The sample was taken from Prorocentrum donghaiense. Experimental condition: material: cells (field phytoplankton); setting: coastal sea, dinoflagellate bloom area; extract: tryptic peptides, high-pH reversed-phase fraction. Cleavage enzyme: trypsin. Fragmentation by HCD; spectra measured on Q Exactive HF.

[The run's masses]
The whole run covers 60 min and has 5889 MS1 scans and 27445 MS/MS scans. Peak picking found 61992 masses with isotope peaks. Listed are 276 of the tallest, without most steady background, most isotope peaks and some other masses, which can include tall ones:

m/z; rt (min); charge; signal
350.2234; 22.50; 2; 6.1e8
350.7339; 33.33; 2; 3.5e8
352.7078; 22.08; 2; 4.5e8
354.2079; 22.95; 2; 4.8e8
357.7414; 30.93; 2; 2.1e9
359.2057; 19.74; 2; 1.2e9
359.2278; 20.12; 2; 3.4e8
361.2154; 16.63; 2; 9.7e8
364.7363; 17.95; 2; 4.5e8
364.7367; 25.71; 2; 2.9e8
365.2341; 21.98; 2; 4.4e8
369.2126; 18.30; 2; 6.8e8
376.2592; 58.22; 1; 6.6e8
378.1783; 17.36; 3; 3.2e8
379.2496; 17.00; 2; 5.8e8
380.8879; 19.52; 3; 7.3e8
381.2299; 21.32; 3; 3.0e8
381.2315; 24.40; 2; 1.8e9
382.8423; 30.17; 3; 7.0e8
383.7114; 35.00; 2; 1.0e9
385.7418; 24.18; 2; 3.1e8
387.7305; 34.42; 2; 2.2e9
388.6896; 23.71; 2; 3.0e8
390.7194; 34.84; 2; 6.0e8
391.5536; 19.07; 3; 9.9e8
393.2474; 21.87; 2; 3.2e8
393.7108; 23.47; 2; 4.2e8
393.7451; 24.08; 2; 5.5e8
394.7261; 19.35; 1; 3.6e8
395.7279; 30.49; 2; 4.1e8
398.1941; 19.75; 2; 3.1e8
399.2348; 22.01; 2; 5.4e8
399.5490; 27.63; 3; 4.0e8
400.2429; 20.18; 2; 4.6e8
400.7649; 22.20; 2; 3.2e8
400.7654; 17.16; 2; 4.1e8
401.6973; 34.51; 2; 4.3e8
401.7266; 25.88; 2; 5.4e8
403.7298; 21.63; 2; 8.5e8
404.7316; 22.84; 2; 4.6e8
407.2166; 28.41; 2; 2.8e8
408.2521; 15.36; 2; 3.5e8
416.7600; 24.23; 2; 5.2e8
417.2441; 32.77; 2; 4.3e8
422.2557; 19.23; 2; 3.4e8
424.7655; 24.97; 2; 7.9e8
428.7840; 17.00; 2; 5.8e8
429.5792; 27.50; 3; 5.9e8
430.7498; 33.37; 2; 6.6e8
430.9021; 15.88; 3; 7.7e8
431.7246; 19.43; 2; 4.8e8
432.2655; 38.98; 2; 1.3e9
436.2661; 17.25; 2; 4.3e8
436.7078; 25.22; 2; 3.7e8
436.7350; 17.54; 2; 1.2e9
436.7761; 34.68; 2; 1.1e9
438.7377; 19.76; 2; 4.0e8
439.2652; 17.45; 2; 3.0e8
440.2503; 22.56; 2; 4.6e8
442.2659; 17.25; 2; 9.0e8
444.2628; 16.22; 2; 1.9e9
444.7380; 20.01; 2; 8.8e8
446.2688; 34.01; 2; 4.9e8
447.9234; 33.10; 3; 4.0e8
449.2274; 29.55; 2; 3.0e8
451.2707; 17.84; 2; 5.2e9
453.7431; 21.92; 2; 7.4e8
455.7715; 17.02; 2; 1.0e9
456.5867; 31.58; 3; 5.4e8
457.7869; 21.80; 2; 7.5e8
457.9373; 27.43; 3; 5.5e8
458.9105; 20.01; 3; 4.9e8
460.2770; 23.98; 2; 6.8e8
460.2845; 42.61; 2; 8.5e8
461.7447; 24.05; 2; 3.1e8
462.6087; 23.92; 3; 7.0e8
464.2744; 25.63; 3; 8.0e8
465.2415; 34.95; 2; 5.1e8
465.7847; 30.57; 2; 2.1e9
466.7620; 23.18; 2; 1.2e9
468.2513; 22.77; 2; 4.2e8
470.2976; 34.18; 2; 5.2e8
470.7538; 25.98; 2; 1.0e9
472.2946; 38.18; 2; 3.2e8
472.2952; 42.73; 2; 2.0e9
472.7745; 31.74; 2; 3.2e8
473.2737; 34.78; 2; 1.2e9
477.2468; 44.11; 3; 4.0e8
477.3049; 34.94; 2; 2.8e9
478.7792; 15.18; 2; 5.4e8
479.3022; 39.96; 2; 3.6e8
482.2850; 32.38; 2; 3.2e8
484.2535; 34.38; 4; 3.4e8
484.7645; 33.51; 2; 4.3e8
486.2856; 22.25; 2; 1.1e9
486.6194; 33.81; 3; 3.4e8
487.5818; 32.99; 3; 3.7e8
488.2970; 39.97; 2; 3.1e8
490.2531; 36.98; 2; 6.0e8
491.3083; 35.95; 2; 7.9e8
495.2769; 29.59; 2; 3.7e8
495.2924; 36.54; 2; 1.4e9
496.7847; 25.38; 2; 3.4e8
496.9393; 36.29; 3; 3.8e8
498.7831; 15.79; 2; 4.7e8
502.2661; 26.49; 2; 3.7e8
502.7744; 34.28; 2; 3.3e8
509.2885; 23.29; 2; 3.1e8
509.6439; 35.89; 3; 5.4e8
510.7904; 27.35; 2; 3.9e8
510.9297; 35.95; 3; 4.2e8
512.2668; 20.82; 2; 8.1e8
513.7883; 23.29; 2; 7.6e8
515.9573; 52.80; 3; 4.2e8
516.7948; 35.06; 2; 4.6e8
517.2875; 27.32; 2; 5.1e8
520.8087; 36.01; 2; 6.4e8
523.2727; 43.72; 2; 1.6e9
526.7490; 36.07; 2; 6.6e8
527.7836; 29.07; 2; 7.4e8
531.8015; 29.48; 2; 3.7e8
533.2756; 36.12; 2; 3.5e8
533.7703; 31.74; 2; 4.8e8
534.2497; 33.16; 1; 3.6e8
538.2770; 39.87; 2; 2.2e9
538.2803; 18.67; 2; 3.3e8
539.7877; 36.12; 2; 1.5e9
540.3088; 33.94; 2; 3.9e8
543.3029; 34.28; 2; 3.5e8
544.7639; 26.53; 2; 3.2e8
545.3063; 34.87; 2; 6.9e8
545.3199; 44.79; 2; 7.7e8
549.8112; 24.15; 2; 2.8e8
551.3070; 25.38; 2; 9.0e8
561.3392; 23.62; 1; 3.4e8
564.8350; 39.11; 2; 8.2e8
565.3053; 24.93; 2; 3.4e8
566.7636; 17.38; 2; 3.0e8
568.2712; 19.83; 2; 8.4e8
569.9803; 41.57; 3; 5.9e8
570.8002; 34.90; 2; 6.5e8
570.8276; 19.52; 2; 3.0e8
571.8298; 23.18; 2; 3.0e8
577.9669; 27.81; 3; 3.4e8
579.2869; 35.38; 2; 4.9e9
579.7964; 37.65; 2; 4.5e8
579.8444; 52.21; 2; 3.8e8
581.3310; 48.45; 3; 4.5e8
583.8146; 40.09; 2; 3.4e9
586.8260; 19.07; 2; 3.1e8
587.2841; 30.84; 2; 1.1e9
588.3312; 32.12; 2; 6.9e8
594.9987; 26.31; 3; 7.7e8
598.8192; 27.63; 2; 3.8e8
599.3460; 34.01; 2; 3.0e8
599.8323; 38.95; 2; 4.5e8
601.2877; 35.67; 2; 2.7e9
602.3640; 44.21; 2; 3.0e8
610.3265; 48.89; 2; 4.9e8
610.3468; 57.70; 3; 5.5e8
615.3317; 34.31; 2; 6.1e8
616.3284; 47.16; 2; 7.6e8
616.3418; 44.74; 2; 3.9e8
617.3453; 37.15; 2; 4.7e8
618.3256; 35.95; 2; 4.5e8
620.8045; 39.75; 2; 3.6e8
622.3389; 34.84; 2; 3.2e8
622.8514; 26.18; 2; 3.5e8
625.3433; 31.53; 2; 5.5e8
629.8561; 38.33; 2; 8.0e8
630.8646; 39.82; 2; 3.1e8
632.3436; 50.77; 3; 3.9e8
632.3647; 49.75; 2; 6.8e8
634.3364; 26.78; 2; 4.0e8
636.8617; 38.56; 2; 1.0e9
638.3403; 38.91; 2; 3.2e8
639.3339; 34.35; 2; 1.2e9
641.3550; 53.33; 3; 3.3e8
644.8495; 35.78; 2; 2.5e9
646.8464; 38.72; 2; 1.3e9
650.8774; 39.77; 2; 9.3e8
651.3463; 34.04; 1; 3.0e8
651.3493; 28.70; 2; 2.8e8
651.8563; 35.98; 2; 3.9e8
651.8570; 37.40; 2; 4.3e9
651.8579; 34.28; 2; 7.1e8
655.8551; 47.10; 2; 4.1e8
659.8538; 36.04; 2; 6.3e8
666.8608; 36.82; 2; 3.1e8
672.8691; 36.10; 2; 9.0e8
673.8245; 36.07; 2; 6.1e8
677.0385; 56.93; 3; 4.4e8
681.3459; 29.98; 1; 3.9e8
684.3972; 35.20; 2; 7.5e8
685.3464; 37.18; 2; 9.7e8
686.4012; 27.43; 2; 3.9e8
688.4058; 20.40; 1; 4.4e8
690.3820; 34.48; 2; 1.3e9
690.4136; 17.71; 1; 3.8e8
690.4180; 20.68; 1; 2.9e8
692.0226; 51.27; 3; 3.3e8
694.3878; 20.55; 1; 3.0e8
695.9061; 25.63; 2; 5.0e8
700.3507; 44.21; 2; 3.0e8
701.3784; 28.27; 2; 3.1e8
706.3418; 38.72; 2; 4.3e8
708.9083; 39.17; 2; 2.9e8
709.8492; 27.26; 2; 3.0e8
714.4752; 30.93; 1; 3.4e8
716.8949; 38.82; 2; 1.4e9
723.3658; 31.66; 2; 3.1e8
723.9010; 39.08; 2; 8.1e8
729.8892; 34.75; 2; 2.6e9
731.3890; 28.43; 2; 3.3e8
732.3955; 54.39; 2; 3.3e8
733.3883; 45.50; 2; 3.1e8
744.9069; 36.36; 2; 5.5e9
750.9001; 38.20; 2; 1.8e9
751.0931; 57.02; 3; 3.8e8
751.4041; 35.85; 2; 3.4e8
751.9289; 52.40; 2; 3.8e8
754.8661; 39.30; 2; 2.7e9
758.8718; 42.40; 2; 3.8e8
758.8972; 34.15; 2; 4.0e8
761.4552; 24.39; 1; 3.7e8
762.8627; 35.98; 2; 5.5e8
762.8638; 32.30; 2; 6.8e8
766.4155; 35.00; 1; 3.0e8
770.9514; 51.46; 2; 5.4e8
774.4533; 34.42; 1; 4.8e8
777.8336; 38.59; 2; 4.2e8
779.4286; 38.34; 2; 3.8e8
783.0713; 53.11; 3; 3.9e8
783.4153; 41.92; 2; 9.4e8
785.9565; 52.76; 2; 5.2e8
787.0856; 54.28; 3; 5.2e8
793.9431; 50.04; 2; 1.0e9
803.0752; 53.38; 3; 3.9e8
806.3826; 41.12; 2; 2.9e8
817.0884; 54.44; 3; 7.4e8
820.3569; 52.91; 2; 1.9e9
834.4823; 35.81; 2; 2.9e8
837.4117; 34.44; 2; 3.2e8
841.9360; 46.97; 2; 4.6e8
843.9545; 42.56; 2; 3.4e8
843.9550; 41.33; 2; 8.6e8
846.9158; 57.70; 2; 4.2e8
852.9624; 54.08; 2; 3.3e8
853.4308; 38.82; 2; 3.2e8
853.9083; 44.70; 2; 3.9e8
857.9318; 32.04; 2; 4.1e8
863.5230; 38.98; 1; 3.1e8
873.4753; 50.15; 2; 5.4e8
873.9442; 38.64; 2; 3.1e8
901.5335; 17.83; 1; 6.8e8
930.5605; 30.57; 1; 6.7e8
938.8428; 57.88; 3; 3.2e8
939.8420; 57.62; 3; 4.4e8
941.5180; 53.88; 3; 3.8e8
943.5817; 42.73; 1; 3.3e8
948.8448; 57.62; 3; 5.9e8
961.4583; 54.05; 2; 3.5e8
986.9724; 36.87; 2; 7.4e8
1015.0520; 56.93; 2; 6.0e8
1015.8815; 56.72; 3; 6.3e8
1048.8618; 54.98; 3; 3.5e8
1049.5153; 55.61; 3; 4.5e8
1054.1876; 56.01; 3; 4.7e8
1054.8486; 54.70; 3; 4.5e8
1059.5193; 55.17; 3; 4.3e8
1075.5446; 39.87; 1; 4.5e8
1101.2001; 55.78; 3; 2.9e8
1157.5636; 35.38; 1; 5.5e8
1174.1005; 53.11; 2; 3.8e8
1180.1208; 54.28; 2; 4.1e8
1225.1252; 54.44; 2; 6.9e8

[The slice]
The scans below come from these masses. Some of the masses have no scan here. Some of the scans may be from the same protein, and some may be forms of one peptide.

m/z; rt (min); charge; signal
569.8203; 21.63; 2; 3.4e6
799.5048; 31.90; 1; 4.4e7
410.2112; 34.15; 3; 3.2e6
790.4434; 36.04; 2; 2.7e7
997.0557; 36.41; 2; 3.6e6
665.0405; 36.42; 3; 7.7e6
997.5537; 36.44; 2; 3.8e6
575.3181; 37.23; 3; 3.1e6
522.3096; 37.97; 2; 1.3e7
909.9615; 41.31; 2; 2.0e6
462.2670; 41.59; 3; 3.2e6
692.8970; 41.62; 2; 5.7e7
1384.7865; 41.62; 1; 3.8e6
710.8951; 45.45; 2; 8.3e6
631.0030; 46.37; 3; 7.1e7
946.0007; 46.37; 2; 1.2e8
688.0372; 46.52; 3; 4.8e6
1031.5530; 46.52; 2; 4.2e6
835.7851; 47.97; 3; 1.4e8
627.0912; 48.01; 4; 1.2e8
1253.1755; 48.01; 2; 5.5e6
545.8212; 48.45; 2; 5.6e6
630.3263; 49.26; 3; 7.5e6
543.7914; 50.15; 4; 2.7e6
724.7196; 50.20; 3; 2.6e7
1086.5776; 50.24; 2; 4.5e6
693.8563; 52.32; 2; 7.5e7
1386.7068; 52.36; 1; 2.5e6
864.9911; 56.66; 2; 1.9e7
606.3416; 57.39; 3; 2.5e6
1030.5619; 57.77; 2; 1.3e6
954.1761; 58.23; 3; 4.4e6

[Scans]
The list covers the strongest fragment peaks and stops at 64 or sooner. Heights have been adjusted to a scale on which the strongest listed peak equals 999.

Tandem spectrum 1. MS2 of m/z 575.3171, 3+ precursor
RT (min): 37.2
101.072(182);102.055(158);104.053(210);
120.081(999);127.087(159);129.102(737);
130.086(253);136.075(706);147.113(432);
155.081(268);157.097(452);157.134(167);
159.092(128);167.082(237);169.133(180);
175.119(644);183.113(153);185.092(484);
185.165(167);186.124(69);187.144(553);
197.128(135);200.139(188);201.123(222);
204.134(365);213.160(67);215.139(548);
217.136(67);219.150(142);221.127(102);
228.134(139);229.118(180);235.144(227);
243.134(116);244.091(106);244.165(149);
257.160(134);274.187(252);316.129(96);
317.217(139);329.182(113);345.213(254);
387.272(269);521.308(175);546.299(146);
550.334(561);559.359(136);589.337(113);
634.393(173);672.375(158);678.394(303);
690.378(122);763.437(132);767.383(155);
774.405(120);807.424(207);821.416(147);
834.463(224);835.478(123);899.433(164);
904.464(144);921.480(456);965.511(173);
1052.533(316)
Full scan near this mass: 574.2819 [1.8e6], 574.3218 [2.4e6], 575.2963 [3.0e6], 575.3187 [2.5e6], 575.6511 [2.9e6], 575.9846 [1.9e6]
Peaks accounted for: 175.119 y1 +R | 274.187 y2 +V | 387.272 y3 +I | 550.334 y4 +Y | 678.394 y5 +Q | 807.424 y6 +E | 921.480 y7 +N | 200.139 b2 +AK | 329.182 b3 +E | 589.337 b5 +LF | 690.378 b6 +T | 257.160 y2-NH3 | 904.464 y7-NH3 | 183.113 b2-NH3 | 672.375 b6-H2O | 101.072 imm(Q) | 102.055 imm(E) | 120.081 imm(F) | 136.075 imm(Y)
Best candidate: AKELFTINEQYIVR
Confidence in the match: 99%

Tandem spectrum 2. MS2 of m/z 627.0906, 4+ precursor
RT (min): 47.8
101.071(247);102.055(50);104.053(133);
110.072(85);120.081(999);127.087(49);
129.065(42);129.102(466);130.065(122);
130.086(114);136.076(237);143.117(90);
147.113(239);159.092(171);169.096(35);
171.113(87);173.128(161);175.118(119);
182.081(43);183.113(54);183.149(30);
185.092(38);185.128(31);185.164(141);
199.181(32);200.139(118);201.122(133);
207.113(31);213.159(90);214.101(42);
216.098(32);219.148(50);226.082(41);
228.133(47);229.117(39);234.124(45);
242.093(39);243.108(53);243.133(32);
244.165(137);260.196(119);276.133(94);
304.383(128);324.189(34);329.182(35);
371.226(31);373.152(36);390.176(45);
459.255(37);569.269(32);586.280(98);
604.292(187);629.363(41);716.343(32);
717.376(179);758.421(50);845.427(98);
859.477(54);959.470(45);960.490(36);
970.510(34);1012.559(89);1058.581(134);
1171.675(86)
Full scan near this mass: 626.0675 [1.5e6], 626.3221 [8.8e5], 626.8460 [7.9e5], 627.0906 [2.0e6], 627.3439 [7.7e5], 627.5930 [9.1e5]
Peaks accounted for: 147.113 y1 +K | 260.196 y2 +I | 859.477 y7 | 1058.581 y9 +AQ | 1171.675 y10 +L | 200.139 b2 +KA | 329.182 b3 +E | 604.292 b6 +TSS | 717.376 b7 +L | 845.427 b8 +Q | 959.470 b9 +N | 129.102 y1-H2O | 130.086 y1-NH3 | 371.226 y3-H2O | 970.510 y8-NH3 | 183.113 b2-NH3 | 586.280 b6-H2O | 173.128 int SL-CO | 185.128 int LA | 185.164 int VL-CO | 201.122 int SL | 213.159 int VL | 228.133 int QV | 243.108 int QN | 243.133 int EI | 276.133 int FQ | 390.176 int QNF | 101.071 imm(Q) | 102.055 imm(E) | 120.081 imm(F)
Best candidate: KAETSSLQNFQVLAQNLKDEIK picked at isotope +1
Confidence in the match: 98%

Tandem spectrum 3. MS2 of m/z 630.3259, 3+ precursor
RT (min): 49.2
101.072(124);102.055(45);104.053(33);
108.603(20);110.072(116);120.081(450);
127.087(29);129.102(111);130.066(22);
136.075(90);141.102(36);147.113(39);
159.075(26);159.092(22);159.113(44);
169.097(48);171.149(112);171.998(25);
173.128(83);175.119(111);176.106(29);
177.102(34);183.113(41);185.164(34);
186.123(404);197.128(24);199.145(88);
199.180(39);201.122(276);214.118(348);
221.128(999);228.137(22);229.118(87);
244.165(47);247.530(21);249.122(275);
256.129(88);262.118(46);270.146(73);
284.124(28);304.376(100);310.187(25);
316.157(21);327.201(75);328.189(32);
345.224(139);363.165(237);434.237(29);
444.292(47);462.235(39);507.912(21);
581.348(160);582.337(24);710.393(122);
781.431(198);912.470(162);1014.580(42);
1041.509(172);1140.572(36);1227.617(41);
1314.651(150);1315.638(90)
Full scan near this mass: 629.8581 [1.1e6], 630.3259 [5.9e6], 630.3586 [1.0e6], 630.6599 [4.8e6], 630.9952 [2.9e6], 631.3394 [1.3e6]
Peaks accounted for: 175.119 y1 +R | 345.224 y3 +GI | 444.292 y4 +V | 581.348 y5 +H | 710.393 y6 +E | 781.431 y7 +A | 912.470 y8 +M | 1041.509 y9 +E | 1140.572 y10 +V | 1227.617 y11 +S | 1314.651 y12 +S | 249.122 b2 +TF | 363.165 b3 +N | 462.235 b4 +V | 221.128 a2 | 434.237 a4 | 173.128 int IS-CO | 183.113 int IS-H2O | 186.123 int NV-CO | 201.122 int IS | 214.118 int NV | 229.118 int VE | 262.118 int FN | 327.201 int NVI | 102.055 imm(E) | 104.053 imm(M) | 110.072 imm(H) | 120.081 imm(F)
Best candidate: TFNVISSVEMAEHVGIR
Confidence in the match: 99%

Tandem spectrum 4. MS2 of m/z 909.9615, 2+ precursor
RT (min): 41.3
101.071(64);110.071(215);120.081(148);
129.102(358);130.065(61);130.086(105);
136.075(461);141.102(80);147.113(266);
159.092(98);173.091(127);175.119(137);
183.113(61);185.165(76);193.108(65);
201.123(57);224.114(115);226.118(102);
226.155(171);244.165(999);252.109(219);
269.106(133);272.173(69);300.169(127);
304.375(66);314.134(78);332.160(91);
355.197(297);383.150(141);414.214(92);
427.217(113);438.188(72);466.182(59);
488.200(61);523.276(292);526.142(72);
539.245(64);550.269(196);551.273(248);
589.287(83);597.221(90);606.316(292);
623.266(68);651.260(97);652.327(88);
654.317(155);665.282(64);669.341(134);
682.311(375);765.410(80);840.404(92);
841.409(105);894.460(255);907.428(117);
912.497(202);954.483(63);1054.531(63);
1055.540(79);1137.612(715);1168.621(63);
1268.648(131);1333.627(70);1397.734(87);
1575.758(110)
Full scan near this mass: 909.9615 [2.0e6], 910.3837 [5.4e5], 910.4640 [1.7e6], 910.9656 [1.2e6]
Peaks accounted for: 147.113 y1 +K | 244.165 y2 +P | 912.497 y8 | 1137.612 y10 +PQ | 1268.648 y11 +M | 300.169 b2 +LW | 414.214 b3 +N | 551.273 b4 +H | 682.311 b5 +M | 907.428 b7 +PQ | 1333.627 b11 | 1575.758 b13 +LE | 129.102 y1-H2O | 130.086 y1-NH3 | 226.155 y2-H2O | 355.197 y3-H2O | 665.282 b5-NH3 | 272.173 a2 | 523.276 a4 | 654.317 a5 | 224.114 int NH-CO | 226.118 int PQ | 252.109 int NH | 269.106 int HM | 314.134 int PSE | 383.150 int NHM | 427.217 int PSEL | 438.188 int WNH | 539.245 int PQPSE | 652.327 int PQPSEL | 669.341 int PSELLE | 101.071 imm(Q) | 110.071 imm(H) | 159.092 imm(W)
Best candidate: LWNHMPQPSELLEPK
Confidence in the match: 99%

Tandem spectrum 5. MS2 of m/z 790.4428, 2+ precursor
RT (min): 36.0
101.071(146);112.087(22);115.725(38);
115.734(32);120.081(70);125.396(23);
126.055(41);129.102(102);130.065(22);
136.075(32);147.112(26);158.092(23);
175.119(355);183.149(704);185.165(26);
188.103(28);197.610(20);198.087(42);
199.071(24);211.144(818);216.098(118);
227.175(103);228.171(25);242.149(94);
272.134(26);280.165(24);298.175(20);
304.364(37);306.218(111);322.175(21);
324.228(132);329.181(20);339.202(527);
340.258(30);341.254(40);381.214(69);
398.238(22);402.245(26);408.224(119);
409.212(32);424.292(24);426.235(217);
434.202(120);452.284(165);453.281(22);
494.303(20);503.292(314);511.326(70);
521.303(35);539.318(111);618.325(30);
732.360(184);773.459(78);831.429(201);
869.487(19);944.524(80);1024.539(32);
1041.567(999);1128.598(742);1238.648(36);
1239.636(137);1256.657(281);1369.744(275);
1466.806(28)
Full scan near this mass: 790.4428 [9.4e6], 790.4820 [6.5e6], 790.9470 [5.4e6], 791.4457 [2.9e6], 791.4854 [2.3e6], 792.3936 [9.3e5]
Peaks accounted for: 175.119 y1 +R | 402.245 y3 +LN | 503.292 y4 +T | 618.325 y5 +D | 732.360 y6 +N | 831.429 y7 +V | 1041.567 y9 +PI | 1128.598 y10 +S | 1256.657 y11 +Q | 1369.744 y12 +L | 1466.806 y13 +P | 211.144 b2 +IP | 324.228 b3 +L | 452.284 b4 +Q | 539.318 b5 +S | 158.092 y1-NH3 | 272.134 y2-NH3 | 1024.539 y9-NH3 | 1238.648 y11-H2O | 1239.636 y11-NH3 | 306.218 b3-H2O | 521.303 b5-H2O | 183.149 a2 | 424.292 a4 | 511.326 a5 | 188.103 int QS-CO | 198.087 int QS-H2O | 216.098 int QS | 242.149 int LQ | 280.165 int SPI-H2O | 298.175 int SPI | 329.181 int LQS | 339.202 int PLQ | 426.235 int PLQS | 101.071 imm(Q) | 112.087 imm(R-NH3)
Best candidate: IPLQSPIVNDTLNR
Confidence in the match: 99%

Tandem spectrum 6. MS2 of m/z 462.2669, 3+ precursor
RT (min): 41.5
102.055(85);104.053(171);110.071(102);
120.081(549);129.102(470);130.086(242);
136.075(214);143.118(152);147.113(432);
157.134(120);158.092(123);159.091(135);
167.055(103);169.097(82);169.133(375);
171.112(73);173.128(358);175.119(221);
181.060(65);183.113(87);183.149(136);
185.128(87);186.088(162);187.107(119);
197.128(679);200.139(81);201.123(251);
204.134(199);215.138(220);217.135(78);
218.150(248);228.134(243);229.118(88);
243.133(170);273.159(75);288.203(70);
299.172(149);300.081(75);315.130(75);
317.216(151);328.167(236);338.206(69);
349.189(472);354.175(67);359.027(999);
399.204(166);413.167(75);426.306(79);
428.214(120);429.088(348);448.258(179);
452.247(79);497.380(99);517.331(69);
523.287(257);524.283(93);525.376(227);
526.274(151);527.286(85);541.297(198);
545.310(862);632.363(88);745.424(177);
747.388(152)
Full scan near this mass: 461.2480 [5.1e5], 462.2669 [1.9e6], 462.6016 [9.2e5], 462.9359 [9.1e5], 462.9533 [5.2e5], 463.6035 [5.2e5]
Peaks accounted for: 147.113 y1 +K | 218.150 y2 +A | 349.189 y3 +M | 448.258 y4 +V | 545.310 y5 +P | 273.159 y5^2+ | 745.424 y7 +SI | 243.133 b2 +EI | 541.297 b5 +INA | 129.102 y1-H2O | 130.086 y1-NH3 | 200.139 y2-H2O | 201.123 y2-NH3 | 338.206 b3-H2O | 452.247 b4-H2O | 523.287 b5-H2O | 102.055 a1 | 215.138 a2 | 299.172 int INA | 328.167 int PVM | 399.204 int PVMA | 104.053 imm(M)
Best candidate: EIINAVSIPVMAK
Confidence in the match: 99%

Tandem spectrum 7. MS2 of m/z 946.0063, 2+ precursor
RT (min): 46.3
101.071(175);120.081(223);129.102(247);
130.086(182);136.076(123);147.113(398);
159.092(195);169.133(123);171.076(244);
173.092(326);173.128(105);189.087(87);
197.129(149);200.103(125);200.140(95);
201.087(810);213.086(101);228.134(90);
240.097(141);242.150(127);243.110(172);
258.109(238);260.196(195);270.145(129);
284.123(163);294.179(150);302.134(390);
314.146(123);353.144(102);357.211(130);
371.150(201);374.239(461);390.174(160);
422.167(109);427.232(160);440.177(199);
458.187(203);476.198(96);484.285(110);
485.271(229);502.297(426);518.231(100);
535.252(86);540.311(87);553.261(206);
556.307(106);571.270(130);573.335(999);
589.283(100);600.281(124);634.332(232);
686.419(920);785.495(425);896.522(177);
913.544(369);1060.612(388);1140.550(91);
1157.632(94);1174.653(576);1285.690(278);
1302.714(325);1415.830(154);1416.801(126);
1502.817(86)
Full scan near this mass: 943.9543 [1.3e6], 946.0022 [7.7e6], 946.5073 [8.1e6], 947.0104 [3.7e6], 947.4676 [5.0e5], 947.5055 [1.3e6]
Peaks accounted for: 147.113 y1 +K | 260.196 y2 +L | 374.239 y3 +N | 502.297 y4 +Q | 573.335 y5 +A | 686.419 y6 +L | 913.544 y8 +QV | 1060.612 y9 +F | 1174.653 y10 +N | 1302.714 y11 +Q | 1502.817 y13 +SL | 201.087 b2 +AE | 302.134 b3 +T | 476.198 b5 +SS | 589.283 b6 +L | 129.102 y1-H2O | 130.086 y1-NH3 | 357.211 y3-NH3 | 484.285 y4-H2O | 485.271 y4-NH3 | 556.307 y5-NH3 | 896.522 y8-NH3 | 1157.632 y10-NH3 | 1285.690 y11-NH3 | 284.123 b3-H2O | 458.187 b5-H2O | 571.270 b6-H2O | 173.092 a2 | 171.076 int TS-H2O | 189.087 int TS | 200.103 int AQ | 200.140 int QV-CO | 228.134 int QV | 242.150 int LQ | 243.110 int QN | 314.146 int AQN | 390.174 int QNF | 427.232 int LAQN | 518.231 int QNFQ | 101.071 imm(Q) | 120.081 imm(F)
Best candidate: AETSSLQNFQVLAQNLK
Confidence in the match: 90%

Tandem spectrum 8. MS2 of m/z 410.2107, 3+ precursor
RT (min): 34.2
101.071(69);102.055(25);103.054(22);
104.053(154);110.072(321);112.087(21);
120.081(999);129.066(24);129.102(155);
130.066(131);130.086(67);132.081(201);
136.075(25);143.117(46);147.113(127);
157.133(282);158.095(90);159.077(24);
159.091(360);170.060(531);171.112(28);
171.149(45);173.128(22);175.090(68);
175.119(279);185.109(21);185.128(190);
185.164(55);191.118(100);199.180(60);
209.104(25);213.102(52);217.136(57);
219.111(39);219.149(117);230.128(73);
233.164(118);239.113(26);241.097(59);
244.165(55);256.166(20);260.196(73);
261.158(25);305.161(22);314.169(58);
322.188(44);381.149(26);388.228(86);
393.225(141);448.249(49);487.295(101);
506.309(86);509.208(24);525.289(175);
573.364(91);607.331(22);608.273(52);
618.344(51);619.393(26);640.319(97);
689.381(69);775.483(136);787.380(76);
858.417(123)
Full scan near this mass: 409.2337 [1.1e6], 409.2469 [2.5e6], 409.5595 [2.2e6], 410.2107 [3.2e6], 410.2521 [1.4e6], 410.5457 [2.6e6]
Peaks accounted for: 175.119 y1 +R | 388.228 y3 +NV | 525.289 y4 +H | 640.319 y5 +D | 787.380 y6 +F | 858.417 y7 +A | 158.095 y1-NH3 | 230.128 a2 | 256.166 int ALA | 110.072 imm(H) | 112.087 imm(R-NH3) | 120.081 imm(F) | 159.091 imm(W)
Best candidate: WALAFDHNVR
Confidence in the match: 90%

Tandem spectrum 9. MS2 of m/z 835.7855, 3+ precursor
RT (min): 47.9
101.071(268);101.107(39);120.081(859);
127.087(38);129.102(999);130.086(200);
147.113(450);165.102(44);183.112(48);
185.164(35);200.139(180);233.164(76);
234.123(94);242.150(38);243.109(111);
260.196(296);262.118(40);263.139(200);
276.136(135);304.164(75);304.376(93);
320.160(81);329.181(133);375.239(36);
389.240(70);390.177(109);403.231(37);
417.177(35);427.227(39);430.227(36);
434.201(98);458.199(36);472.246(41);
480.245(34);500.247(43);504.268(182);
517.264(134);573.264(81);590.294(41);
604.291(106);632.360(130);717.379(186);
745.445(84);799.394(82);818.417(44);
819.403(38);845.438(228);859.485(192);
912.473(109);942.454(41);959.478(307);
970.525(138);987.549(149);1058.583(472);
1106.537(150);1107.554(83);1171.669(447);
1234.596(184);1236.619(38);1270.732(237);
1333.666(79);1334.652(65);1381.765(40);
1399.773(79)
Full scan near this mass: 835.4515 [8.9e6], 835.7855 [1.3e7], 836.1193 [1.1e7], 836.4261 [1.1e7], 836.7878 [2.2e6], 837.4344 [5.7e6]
Peaks accounted for: 147.113 y1 +K | 260.196 y2 +I | 389.240 y3 +E | 504.268 y4 +D | 632.360 y5 +K | 745.445 y6 +L | 859.485 y7 +N | 987.549 y8 +Q | 1058.583 y9 +A | 1171.669 y10 +L | 1270.732 y11 +V | 200.139 b2 +KA | 329.181 b3 +E | 430.227 b4 +T | 517.264 b5 +S | 604.291 b6 +S | 717.379 b7 +L | 845.438 b8 +Q | 959.478 b9 +N | 480.245 b9^2+ | 1106.537 b10 +F | 1234.596 b11 +Q | 1333.666 b12 +V | 129.102 y1-H2O | 130.086 y1-NH3 | 970.525 y8-NH3 | 1381.765 y12-NH3 | 183.112 b2-NH3 | 942.454 b9-NH3 | 101.107 a1 | 234.123 int NF-CO | 242.150 int LQ | 243.109 int QN | 262.118 int NF | 276.136 int FQ | 390.177 int QNF | 427.227 int LAQN | 101.071 imm(Q) | 120.081 imm(F)
Best candidate: KAETSSLQNFQVLAQNLKDEIK picked at isotope +1
Confidence in the match: 99%

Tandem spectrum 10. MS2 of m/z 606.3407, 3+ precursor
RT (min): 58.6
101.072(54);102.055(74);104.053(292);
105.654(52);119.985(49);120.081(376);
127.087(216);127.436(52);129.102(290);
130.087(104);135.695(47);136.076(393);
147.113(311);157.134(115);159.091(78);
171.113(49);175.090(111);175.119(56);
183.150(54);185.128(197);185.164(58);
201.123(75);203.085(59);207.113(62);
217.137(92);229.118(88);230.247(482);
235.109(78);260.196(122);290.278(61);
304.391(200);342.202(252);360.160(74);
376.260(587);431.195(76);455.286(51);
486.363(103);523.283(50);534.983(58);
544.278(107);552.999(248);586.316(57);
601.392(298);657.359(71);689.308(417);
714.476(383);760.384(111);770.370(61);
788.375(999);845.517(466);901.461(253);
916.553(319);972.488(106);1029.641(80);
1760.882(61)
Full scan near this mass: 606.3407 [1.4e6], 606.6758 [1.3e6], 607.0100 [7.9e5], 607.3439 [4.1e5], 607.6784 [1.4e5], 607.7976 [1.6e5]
Peaks accounted for: no assignments
Best candidate: not identified

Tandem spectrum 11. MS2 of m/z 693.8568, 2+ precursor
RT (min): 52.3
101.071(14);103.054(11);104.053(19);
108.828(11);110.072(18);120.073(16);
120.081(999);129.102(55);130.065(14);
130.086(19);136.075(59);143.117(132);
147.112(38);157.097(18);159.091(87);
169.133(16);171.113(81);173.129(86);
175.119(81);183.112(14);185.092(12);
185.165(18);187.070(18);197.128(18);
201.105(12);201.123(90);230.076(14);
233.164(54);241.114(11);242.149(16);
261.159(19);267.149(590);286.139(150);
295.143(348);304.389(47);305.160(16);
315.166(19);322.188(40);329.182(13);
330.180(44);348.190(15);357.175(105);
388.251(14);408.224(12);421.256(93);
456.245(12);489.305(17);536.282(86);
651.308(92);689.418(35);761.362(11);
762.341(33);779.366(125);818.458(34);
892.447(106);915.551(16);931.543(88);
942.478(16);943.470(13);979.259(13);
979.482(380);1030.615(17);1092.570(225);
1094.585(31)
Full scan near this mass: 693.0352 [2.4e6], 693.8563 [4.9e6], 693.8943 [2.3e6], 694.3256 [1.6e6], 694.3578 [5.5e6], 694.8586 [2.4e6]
Peaks accounted for: 175.119 y1 +R | 322.188 y2 +F | 421.256 y3 +V | 536.282 y4 +D | 651.308 y5 +D | 779.366 y6 +Q | 892.447 y7 +L | 979.482 y8 +S | 1092.570 y9 +I | 295.143 b2 +FF | 408.224 b3 +I | 305.160 y2-NH3 | 761.362 y6-H2O | 762.341 y6-NH3 | 267.149 a2 | 173.129 int IS-CO | 183.112 int IS-H2O | 201.123 int IS | 233.164 int FI-CO | 242.149 int LQ | 261.159 int FI | 329.182 int SLQ | 330.180 int FIS-H2O | 348.190 int FIS | 357.175 int LQD | 101.071 imm(Q) | 120.081 imm(F)
Best candidate: FFISLQDDVFR
Confidence in the match: 99%

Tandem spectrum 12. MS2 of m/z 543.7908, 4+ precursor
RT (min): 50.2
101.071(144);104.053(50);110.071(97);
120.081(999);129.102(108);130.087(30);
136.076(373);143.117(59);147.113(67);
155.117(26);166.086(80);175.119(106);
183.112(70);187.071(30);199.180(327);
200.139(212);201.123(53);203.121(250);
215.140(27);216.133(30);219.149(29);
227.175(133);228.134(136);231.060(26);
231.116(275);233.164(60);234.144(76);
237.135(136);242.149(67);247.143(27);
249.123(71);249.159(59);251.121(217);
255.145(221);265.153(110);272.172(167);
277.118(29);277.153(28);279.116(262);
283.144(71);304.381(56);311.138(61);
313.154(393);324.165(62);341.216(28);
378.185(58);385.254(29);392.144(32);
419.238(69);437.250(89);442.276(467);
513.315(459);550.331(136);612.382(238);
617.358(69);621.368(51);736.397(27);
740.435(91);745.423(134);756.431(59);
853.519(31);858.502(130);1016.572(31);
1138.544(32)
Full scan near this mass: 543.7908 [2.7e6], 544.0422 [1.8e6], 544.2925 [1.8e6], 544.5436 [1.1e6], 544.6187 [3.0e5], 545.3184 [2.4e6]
Peaks accounted for: 175.119 y1 +R | 272.172 y2 +P | 385.254 y3 +L | 442.276 y4 +G | 513.315 y5 +A | 612.382 y6 +V | 740.435 y7 +Q | 853.519 y8 +L | 1016.572 y9 +Y | 237.135 b2 +VH | 324.165 b3 +S | 437.250 b4 +L | 550.331 b5 +L | 621.368 b6 +A | 736.397 b7 +D | 255.145 y2-NH3 | 419.238 b4-H2O | 1138.544 b11-H2O | 183.112 int SL-H2O | 187.071 int AD | 199.180 int LL-CO | 200.139 int QV-CO | 201.123 int SL | 227.175 int LL | 228.134 int QV | 231.060 int DD | 242.149 int LQ | 249.123 int TF | 249.159 int YL-CO | 277.153 int YL | 283.144 int FY-CO | 311.138 int FY | 341.216 int LQV | 101.071 imm(Q) | 110.071 imm(H) | 120.081 imm(F) | 136.076 imm(Y)
Best candidate: VHSLLADDGTFYLQVAGLPR
Confidence in the match: 99%

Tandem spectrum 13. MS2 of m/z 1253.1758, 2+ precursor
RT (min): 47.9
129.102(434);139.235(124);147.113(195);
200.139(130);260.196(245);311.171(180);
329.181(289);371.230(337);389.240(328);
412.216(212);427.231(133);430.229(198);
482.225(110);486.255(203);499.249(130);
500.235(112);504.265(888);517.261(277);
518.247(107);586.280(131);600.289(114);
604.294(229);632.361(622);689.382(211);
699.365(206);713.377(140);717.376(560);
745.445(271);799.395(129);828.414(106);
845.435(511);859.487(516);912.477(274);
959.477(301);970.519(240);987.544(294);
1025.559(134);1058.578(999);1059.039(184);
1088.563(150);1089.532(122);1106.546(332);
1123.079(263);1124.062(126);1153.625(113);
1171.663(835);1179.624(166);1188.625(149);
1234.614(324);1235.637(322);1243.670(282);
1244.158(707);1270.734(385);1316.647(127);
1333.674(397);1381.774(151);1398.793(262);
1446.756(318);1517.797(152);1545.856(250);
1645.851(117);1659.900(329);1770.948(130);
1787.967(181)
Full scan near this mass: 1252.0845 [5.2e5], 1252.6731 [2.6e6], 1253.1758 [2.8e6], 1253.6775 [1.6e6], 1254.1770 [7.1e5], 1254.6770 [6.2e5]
Peaks accounted for: 147.113 y1 +K | 260.196 y2 +I | 389.240 y3 +E | 504.265 y4 +D | 632.361 y5 +K | 745.445 y6 +L | 859.487 y7 +N | 987.544 y8 +Q | 1058.578 y9 +A | 1171.663 y10 +L | 1270.734 y11 +V | 1398.793 y12 +Q | 1545.856 y13 +F | 1659.900 y14 +N | 1787.967 y15 +Q | 1188.625 y21^2+ | 200.139 b2 +KA | 329.181 b3 +E | 430.229 b4 +T | 517.261 b5 +S | 604.294 b6 +S | 717.376 b7 +L | 845.435 b8 +Q | 959.477 b9 +N | 1106.546 b10 +F | 1234.614 b11 +Q | 1333.674 b12 +V | 1446.756 b13 +L | 1517.797 b14 +A | 1645.851 b15 +Q | 1123.079 b20^2+ | 1179.624 b21^2+ +I | 129.102 y1-H2O | 371.230 y3-H2O | 486.255 y4-H2O | 970.519 y8-NH3 | 1381.774 y12-NH3 | 1770.948 y15-NH3 | 311.171 b3-H2O | 412.216 b4-H2O | 499.249 b5-H2O | 500.235 b5-NH3 | 586.280 b6-H2O | 699.365 b7-H2O | 828.414 b8-NH3 | 1316.647 b12-NH3 | 689.382 a7 | 1243.670 parent-H2O^2+ | 1244.158 parent-NH3^2+ | 427.231 int LAQN
Best candidate: KAETSSLQNFQVLAQNLKDEIK picked at isotope +1
Confidence in the match: 99%

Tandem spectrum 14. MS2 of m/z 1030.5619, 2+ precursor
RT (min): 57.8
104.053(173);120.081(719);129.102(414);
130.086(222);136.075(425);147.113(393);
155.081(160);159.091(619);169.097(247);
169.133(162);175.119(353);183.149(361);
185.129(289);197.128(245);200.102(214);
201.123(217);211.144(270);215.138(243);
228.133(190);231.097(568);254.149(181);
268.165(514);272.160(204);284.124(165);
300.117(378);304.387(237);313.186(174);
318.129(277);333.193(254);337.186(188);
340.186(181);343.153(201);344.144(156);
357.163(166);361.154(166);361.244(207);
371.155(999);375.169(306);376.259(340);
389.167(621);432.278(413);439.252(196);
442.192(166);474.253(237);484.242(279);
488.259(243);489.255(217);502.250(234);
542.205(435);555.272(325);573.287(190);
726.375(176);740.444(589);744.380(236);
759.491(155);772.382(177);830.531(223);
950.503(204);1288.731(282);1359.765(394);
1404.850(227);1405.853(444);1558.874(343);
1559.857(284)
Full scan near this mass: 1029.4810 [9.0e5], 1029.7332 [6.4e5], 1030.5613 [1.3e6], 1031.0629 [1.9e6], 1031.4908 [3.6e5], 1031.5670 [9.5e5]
Peaks accounted for: 147.113 y1 +K | 361.244 y3 +TI | 432.278 y4 +A | 759.491 y7 +TLI | 830.531 y8 +A | 1288.731 y12 | 1359.765 y13 +A | 1558.874 y15 +AQ | 129.102 y1-H2O | 130.086 y1-NH3
Best candidate: TDNGIAQATEDIATLIATIK picked at isotope +1
Confidence in the match: 70%
Also possible: TDN(deam)GIAQATEDIATLIATIK (confidence 15%)

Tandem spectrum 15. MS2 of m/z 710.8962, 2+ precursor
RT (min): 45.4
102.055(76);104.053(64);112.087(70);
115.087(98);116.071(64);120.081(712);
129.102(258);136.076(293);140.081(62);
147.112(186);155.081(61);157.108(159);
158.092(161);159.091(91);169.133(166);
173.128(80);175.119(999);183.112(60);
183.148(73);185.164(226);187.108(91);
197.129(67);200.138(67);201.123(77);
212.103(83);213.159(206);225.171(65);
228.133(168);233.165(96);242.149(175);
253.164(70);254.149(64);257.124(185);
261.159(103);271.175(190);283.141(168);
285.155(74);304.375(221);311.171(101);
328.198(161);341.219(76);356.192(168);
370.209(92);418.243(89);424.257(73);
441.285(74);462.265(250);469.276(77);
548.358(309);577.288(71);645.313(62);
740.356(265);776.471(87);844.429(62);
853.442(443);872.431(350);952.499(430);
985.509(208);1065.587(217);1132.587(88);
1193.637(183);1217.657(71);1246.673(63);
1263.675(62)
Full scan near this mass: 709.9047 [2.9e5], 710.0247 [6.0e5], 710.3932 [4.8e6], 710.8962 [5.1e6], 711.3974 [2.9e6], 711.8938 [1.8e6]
Peaks accounted for: 175.119 y1 +R | 462.265 y4 +VTS | 577.288 y5 +D | 740.356 y6 +Y | 853.442 y7 +L | 952.499 y8 +V | 1065.587 y9 +L | 1193.637 y11 +GA | 228.133 b3 +GAV | 285.155 b4 +G | 356.192 b5 +A | 469.276 b6 +L | 1246.673 b13 | 157.108 y1-H2O | 158.092 y1-NH3 | 200.138 a3 | 328.198 a5 | 242.149 int GAL | 341.219 int VGAL | 112.087 imm(R-NH3) | 136.076 imm(Y)
Best candidate: GAVGALVLYDVTSR
Confidence in the match: 99%

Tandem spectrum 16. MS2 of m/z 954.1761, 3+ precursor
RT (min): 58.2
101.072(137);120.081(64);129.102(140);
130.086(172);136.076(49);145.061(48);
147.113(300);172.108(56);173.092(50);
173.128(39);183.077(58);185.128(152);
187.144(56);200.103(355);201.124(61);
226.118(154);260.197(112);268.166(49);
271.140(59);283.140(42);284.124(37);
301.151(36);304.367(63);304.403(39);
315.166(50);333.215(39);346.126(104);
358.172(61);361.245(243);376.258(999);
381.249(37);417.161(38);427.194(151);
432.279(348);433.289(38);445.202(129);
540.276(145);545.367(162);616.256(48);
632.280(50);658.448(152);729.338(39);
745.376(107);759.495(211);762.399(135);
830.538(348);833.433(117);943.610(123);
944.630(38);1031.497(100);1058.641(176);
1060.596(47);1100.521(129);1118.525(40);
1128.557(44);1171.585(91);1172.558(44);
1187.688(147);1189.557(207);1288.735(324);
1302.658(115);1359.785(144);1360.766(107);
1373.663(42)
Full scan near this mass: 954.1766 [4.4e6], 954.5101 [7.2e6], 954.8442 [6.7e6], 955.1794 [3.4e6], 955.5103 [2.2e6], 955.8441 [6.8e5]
Peaks accounted for: 147.113 y1 +K | 260.197 y2 +I | 361.245 y3 +T | 432.279 y4 +A | 545.367 y5 +I | 658.448 y6 +L | 759.495 y7 +T | 830.538 y8 +A | 943.610 y9 +I | 1058.641 y10 +D | 1187.688 y11 +E | 1288.735 y12 +T | 1359.785 y13 +A | 632.280 b6 | 1189.557 b11 | 1302.658 b12 +I | 129.102 y1-H2O | 130.086 y1-NH3 | 1172.558 b11-NH3 | 172.108 int AQ-CO | 173.092 int AT | 173.128 int SI-CO | 185.128 int IA | 200.103 int AQ | 201.124 int SI | 271.140 int AQA | 283.140 int QAT-H2O | 301.151 int QAT | 315.166 int NSI | 346.126 int TED | 417.161 int ATED | 101.072 imm(Q)
Best candidate: TTNSIDK(me)TE(me)NGIAQATEDIATLIATIK
Confidence in the match: 35%
Also possible: TTNSID(me)KTE(me)NGIAQATEDIATLIATIK (confidence 15%); TTNSID(me)K(me)TENGIAQATEDIATLIATIK (confidence 10%)

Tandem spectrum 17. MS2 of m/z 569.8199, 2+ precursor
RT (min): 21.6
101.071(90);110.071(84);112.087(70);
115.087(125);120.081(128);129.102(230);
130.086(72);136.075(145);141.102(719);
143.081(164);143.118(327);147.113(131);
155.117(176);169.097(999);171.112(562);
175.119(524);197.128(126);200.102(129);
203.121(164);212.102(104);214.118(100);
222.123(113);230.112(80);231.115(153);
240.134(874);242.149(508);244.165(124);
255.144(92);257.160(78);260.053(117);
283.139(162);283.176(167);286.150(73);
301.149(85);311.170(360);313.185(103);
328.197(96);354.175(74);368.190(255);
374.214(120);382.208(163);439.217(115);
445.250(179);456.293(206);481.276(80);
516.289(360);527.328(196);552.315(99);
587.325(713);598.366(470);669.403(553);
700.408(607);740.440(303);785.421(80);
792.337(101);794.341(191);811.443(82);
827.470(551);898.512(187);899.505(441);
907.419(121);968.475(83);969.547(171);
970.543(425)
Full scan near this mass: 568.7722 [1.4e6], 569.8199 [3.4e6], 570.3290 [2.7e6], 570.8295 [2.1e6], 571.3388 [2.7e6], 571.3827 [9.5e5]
Peaks accounted for: 175.119 y1 +R | 374.214 y4 +AAG | 445.250 y5 +A | 516.289 y6 +A | 587.325 y7 +A | 899.505 y11 | 970.543 y12 +A | 169.097 b2 +PA | 240.134 b3 +A | 311.170 b4 +A | 382.208 b5 +A | 552.315 b7 +AV | 286.150 y3-NH3 | 811.443 y10-NH3 | 222.123 b3-H2O | 141.102 a2 | 283.176 a4 | 115.087 int AA-CO | 143.081 int AA | 143.118 int AV-CO | 171.112 int AV | 200.102 int AAG | 214.118 int AAA | 242.149 int AAV | 313.185 int AAAV | 112.087 imm(R-NH3)
Best candidate: PAAAAAVAAAAAGR
Confidence in the match: 99%

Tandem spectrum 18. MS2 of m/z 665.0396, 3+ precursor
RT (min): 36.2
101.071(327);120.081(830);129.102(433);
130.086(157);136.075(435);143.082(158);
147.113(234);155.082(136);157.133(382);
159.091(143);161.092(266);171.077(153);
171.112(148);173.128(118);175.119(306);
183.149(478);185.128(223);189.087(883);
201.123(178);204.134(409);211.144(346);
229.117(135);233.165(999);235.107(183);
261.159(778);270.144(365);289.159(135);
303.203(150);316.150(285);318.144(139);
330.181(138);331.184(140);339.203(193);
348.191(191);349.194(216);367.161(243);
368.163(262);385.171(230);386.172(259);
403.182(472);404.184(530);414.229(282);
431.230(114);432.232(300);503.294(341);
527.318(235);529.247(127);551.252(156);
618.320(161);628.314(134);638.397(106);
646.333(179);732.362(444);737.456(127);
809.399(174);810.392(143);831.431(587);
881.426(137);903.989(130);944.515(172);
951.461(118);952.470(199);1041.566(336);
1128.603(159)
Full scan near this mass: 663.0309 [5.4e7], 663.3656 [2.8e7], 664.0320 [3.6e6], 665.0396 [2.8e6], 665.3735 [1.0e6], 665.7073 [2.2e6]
Against scan 5, the neutral mass is about 413.23 Da heavier. Shared peaks include scan 5's y1, y4, y5, y6, y7, y9 and y10. Shifted by that mass: that scan's b3 to 737.456 (b7 here).
Peaks accounted for: 175.119 y1 +R | 289.159 y2 +N | 503.294 y4 +TL | 618.320 y5 +D | 732.362 y6 +N | 831.431 y7 +V | 944.515 y8 +I | 1041.566 y9 +P | 1128.603 y10 +S | 171.112 b2 +LG | 527.318 b5 +DKI | 737.456 b7 +PL | 101.071 imm(Q)
Best candidate: LGDKIPLQSPIVNDTLNR
Confidence in the match: 99%

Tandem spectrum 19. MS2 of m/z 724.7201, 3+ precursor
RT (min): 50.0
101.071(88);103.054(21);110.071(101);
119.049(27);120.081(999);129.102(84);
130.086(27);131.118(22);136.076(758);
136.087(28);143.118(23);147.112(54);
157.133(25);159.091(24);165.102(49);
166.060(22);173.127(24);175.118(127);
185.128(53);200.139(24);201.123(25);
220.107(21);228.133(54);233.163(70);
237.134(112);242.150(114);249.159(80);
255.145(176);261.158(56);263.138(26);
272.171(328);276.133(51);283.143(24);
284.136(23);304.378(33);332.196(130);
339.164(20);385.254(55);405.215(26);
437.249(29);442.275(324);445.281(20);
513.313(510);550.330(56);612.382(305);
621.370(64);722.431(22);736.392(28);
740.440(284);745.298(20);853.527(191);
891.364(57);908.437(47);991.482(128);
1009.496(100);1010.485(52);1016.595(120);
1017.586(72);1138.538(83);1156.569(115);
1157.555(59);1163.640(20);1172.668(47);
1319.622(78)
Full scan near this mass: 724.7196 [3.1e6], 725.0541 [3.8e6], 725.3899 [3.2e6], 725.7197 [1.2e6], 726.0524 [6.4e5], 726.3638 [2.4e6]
Same neutral mass as scan 12, in a different charge state and at about the same time. Shared peaks include scan 12's y2, y3, y4, y5, y6, y7, y8 and y9.
Peaks accounted for: 175.118 y1 +R | 272.171 y2 +P | 385.254 y3 +L | 442.275 y4 +G | 513.313 y5 +A | 612.382 y6 +V | 740.440 y7 +Q | 853.527 y8 +L | 1016.595 y9 +Y | 1163.640 y10 +F | 237.134 b2 +VH | 437.249 b4 +SL | 550.330 b5 +L | 621.370 b6 +A | 736.392 b7 +D | 908.437 b9 +DG | 1009.496 b10 +T | 1156.569 b11 +F | 1319.622 b12 +Y | 255.145 y2-NH3 | 991.482 b10-H2O | 1138.538 b11-H2O | 157.133 int LA-CO | 173.127 int SL-CO | 185.128 int LA | 200.139 int QV-CO | 201.123 int SL | 228.133 int QV | 242.150 int LQ | 405.215 int YLQ | 101.071 imm(Q) | 110.071 imm(H) | 120.081 imm(F) | 136.076 imm(Y)
Best candidate: VHSLLADDGTFYLQVAGLPR
Confidence in the match: 99%

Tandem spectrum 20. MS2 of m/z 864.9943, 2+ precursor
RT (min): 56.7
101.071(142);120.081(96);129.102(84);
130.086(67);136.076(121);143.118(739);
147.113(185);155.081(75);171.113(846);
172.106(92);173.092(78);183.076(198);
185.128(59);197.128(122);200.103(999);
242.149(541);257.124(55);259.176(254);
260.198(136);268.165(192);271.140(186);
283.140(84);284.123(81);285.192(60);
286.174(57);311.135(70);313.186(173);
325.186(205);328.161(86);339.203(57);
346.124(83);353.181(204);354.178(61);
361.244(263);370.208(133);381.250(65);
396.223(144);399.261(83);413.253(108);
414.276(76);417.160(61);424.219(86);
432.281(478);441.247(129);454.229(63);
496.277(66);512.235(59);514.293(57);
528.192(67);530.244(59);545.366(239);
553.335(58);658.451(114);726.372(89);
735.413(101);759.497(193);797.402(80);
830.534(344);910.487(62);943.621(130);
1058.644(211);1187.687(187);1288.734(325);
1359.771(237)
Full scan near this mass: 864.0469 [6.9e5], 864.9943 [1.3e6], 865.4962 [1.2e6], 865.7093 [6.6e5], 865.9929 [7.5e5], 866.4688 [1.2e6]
Peaks accounted for: 147.113 y1 +K | 260.198 y2 +I | 361.244 y3 +T | 432.281 y4 +A | 545.366 y5 +I | 658.451 y6 +L | 759.497 y7 +T | 830.534 y8 +A | 943.621 y9 +I | 1058.644 y10 +D | 1187.687 y11 +E | 1288.734 y12 +T | 1359.771 y13 +A | 171.113 b2 +GI | 242.149 b3 +A | 370.208 b4 +Q | 441.247 b5 +A | 129.102 y1-H2O | 130.086 y1-NH3 | 735.413 y14-H2O^2+ | 353.181 b4-NH3 | 424.219 b5-NH3 | 143.118 a2 | 413.253 a5 | 155.081 int AT-H2O | 172.106 int AQ-CO | 173.092 int AT | 185.128 int IA | 200.103 int AQ | 268.165 int IAT-H2O | 271.140 int AQA | 286.174 int IAT | 313.186 int IAQ | 346.124 int TED | 399.261 int IATL | 417.160 int ATED | 101.071 imm(Q)
Best candidate: GIAQATEDIATLIATIK
Confidence in the match: 99%

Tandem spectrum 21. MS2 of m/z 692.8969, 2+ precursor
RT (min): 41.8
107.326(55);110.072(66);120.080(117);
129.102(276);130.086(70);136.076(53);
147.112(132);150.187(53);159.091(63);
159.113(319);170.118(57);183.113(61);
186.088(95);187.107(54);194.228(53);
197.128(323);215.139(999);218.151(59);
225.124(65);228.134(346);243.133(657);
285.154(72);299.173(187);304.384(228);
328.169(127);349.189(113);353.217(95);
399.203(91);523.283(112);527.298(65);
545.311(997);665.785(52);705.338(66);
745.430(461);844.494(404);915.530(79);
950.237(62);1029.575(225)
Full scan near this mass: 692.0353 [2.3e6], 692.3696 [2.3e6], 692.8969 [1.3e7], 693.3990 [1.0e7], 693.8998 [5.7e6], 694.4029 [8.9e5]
The same neutral mass as scan 6, at another charge and at about the same time. Shared peaks include that scan's b2, y1, y2, y3, y5 and y7.
Peaks accounted for: 147.112 y1 +K | 218.151 y2 +A | 349.189 y3 +M | 545.311 y5 +PV | 745.430 y7 +SI | 844.494 y8 +V | 915.530 y9 +A | 1029.575 y10 +N | 243.133 b2 +EI | 129.102 y1-H2O | 130.086 y1-NH3 | 225.124 b2-H2O | 523.283 b5-H2O | 215.139 a2 | 159.113 int VS-CO | 186.088 int NA | 187.107 int VS | 197.128 int PV | 228.134 int IN | 285.154 int NAV | 299.173 int INA | 328.169 int PVM | 399.203 int PVMA
Best candidate: EIINAVSIPVMAK
Confidence in the match: 99%

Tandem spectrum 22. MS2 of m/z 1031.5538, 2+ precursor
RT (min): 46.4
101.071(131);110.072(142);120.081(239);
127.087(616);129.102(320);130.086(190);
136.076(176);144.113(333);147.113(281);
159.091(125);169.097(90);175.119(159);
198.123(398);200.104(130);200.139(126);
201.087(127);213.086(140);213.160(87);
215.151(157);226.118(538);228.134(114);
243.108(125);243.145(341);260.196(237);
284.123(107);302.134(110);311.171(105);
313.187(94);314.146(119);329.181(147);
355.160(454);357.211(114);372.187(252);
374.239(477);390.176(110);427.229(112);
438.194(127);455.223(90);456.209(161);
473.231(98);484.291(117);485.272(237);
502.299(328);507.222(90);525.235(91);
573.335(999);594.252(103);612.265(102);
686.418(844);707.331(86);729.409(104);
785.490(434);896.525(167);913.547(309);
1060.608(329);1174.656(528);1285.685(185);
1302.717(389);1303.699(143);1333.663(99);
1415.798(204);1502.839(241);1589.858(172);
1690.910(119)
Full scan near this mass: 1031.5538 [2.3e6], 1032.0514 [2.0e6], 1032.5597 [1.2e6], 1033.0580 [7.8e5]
Against scan 7, the neutral mass is about 171.09 Da heavier. The peaks in common include scan 7's y4, y5, y6, y8, y9, y10, y11 and y13. Shifted by that mass: that scan's b2 to 372.187 (b3 here), b3 to 473.231 (b4 here).
Peaks accounted for: 147.113 y1 +K | 260.196 y2 +L | 374.239 y3 +N | 502.299 y4 +Q | 573.335 y5 +A | 686.418 y6 +L | 785.490 y7 +V | 913.547 y8 +Q | 1060.608 y9 +F | 1174.656 y10 +N | 1302.717 y11 +Q | 1415.798 y12 +L | 1502.839 y13 +S | 1589.858 y14 +S | 1690.910 y15 +T | 243.145 b2 +K(carb)A | 372.187 b3 +E | 473.231 b4 +T | 129.102 y1-H2O | 130.086 y1-NH3 | 357.211 y3-NH3 | 484.291 y4-H2O | 485.272 y4-NH3 | 896.525 y8-NH3 | 1285.685 y11-NH3 | 226.118 b2-NH3 | 355.160 b3-NH3 | 455.223 b4-H2O | 456.209 b4-NH3 | 144.113 a1 | 215.151 a2 | 200.104 int AQ | 200.139 int QV-CO | 201.087 int AE | 213.160 int VL | 228.134 int QV | 243.108 int QN | 284.123 int AET-H2O | 302.134 int AET | 311.171 int SLQ-H2O | 313.187 int LAQ | 314.146 int AQN | 329.181 int SLQ | 390.176 int QNF | 427.229 int LAQN | 101.071 imm(Q) | 120.081 imm(F)
Best candidate: K(carb)AETSSLQNFQVLAQNLK
Confidence in the match: 85%

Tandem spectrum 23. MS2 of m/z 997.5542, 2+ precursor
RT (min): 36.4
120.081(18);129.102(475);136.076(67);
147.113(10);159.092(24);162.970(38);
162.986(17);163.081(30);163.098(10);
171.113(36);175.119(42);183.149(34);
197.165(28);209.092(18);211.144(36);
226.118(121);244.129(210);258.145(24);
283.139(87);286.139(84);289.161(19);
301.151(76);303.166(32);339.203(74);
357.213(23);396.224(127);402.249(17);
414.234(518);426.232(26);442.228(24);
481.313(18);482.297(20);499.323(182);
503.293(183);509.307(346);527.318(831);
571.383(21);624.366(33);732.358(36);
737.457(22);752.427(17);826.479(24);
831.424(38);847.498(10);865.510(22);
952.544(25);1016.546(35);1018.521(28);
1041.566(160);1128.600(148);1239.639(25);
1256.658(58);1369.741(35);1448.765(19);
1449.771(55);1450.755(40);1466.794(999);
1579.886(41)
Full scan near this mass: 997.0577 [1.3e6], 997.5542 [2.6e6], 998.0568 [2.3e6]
Peaks accounted for: 175.119 y1 +R | 289.161 y2 +N | 402.249 y3 +L | 503.293 y4 +T | 732.358 y6 +ND | 831.424 y7 +V | 1041.566 y9 +PI | 1128.600 y10 +S | 1256.658 y11 +Q | 1369.741 y12 +L | 1466.794 y13 +P | 1579.886 y14 +I | 171.113 b2 +LG | 286.139 b3 +D | 414.234 b4 +K | 527.318 b5 +I | 624.366 b6 +P | 737.457 b7 +L | 865.510 b8 +Q | 952.544 b9 +S | 1239.639 y11-NH3 | 1449.771 y13-NH3 | 396.224 b4-H2O | 509.307 b5-H2O | 847.498 b8-H2O | 258.145 a3 | 499.323 a5 | 183.149 int IP-CO | 211.144 int IP | 244.129 int DK | 301.151 int GDK | 339.203 int PLQ | 357.213 int DKI | 426.232 int PLQS | 442.228 int IVND
Best candidate: LGDKIPLQSPIVNDTLNR picked at isotope +1
Confidence in the match: 99%

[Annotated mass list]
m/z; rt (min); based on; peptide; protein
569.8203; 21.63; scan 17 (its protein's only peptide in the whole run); PAAAAAVAAAAAGR; Calcineurin-like phosphoesterase domain-containing protein (A0ABN9UFD0) (rests on one peptide)
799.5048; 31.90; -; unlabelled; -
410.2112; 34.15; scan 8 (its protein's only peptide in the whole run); WALAFDHNVR; Uncharacterized protein (A0ABN9RYJ6) (rests on one peptide)
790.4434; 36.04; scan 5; IPLQSPIVNDTLNR; SecA family profile domain-containing protein (A0ABN9VXD9)
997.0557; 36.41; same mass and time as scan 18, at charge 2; LGDKIPLQSPIVNDTLNR; SecA family profile domain-containing protein (A0ABN9VXD9)
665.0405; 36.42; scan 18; LGDKIPLQSPIVNDTLNR; SecA family profile domain-containing protein (A0ABN9VXD9)
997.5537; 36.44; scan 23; LGDKIPLQSPIVNDTLNR picked at isotope +1; SecA family profile domain-containing protein (A0ABN9VXD9)
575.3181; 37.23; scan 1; AKELFTINEQYIVR; SecA family profile domain-containing protein (A0ABN9VXD9)
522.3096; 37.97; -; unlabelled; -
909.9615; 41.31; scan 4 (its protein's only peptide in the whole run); LWNHMPQPSELLEPK; Uncharacterized protein (A0ABN9T5A7) (rests on one peptide)
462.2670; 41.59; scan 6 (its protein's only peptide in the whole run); EIINAVSIPVMAK; pyridoxal 5'-phosphate synthase (glutamine hydrolyzing) (A0ABN9UG76) (rests on one peptide)
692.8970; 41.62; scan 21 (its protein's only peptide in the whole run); EIINAVSIPVMAK; pyridoxal 5'-phosphate synthase (glutamine hydrolyzing) (A0ABN9UG76) (rests on one peptide)
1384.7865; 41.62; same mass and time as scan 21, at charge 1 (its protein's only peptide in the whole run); EIINAVSIPVMAK; pyridoxal 5'-phosphate synthase (glutamine hydrolyzing) (A0ABN9UG76) (rests on one peptide)
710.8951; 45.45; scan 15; GAVGALVLYDVTSR; a variant or close relative of Ras-related protein Rab-1A (A0ABN9YAM9)
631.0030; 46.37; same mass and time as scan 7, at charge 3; AETSSLQNFQVLAQNLK; Uncharacterized protein (A0ABN9T1S1)
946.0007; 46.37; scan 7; AETSSLQNFQVLAQNLK; Uncharacterized protein (A0ABN9T1S1)
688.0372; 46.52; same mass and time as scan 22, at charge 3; K(carb)AETSSLQNFQVLAQNLK; Uncharacterized protein (A0ABN9T1S1)
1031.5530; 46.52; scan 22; K(carb)AETSSLQNFQVLAQNLK; Uncharacterized protein (A0ABN9T1S1)
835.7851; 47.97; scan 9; KAETSSLQNFQVLAQNLKDEIK picked at isotope +1; Uncharacterized protein (A0ABN9T1S1)
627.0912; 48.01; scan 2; KAETSSLQNFQVLAQNLKDEIK picked at isotope +1; Uncharacterized protein (A0ABN9T1S1)
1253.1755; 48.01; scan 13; KAETSSLQNFQVLAQNLKDEIK picked at isotope +1; Uncharacterized protein (A0ABN9T1S1)
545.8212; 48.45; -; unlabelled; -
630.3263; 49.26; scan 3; TFNVISSVEMAEHVGIR; sphingolipid C(9)-methyltransferase (A0ABN9QDN5)
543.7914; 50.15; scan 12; VHSLLADDGTFYLQVAGLPR; sphingolipid C(9)-methyltransferase (A0ABN9QDN5)
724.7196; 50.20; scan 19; VHSLLADDGTFYLQVAGLPR; sphingolipid C(9)-methyltransferase (A0ABN9QDN5)
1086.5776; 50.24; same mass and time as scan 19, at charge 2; VHSLLADDGTFYLQVAGLPR; sphingolipid C(9)-methyltransferase (A0ABN9QDN5)
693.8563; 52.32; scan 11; FFISLQDDVFR; SecA family profile domain-containing protein (A0ABN9VXD9)
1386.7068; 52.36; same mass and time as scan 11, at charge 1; FFISLQDDVFR; SecA family profile domain-containing protein (A0ABN9VXD9)
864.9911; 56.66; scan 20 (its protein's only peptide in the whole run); GIAQATEDIATLIATIK; Uncharacterized protein (A0ABN9W5L5) (rests on one peptide)
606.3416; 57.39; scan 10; unlabelled; -
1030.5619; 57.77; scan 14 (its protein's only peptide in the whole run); TDNGIAQATEDIATLIATIK picked at isotope +1 (uncertain); Uncharacterized protein (A0ABN9W5L5) (rests on one peptide)
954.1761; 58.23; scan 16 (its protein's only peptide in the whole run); TTNSIDK(me)TE(me)NGIAQATEDIATLIATIK (only a guess); a variant or close relative of Uncharacterized protein (A0ABN9W5L5), if the peptide is right (rests on one peptide)

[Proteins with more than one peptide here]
- Scans 1, 5, 11, 18 and 23: 4 peptides of SecA family profile domain-containing protein (PCOR1329_LOCUS61387, A0ABN9VXD9, Prorocentrum cordatum). These scans cover residues 44-57, 402-412 and 428-445 of its 652 residues.
- Scans 2, 7, 9, 13 and 22: 3 peptides of Uncharacterized protein (PCOR1329_LOCUS34591, A0ABN9T1S1, Prorocentrum cordatum). These scans cover residues 245-266 of its 340 residues.
- Scans 3, 12 and 19: 2 peptides of sphingolipid C(9)-methyltransferase (PCOR1329_LOCUS10257, A0ABN9QDN5, Prorocentrum cordatum). These scans cover residues 254-270 and 279-298 of its 449 residues.
- Scans 14 and 20: 2 peptides of Uncharacterized protein (PCOR1329_LOCUS63165, A0ABN9W5L5, Prorocentrum cordatum). These scans cover residues 158-177 of its 439 residues. Scan 16 may belong here too.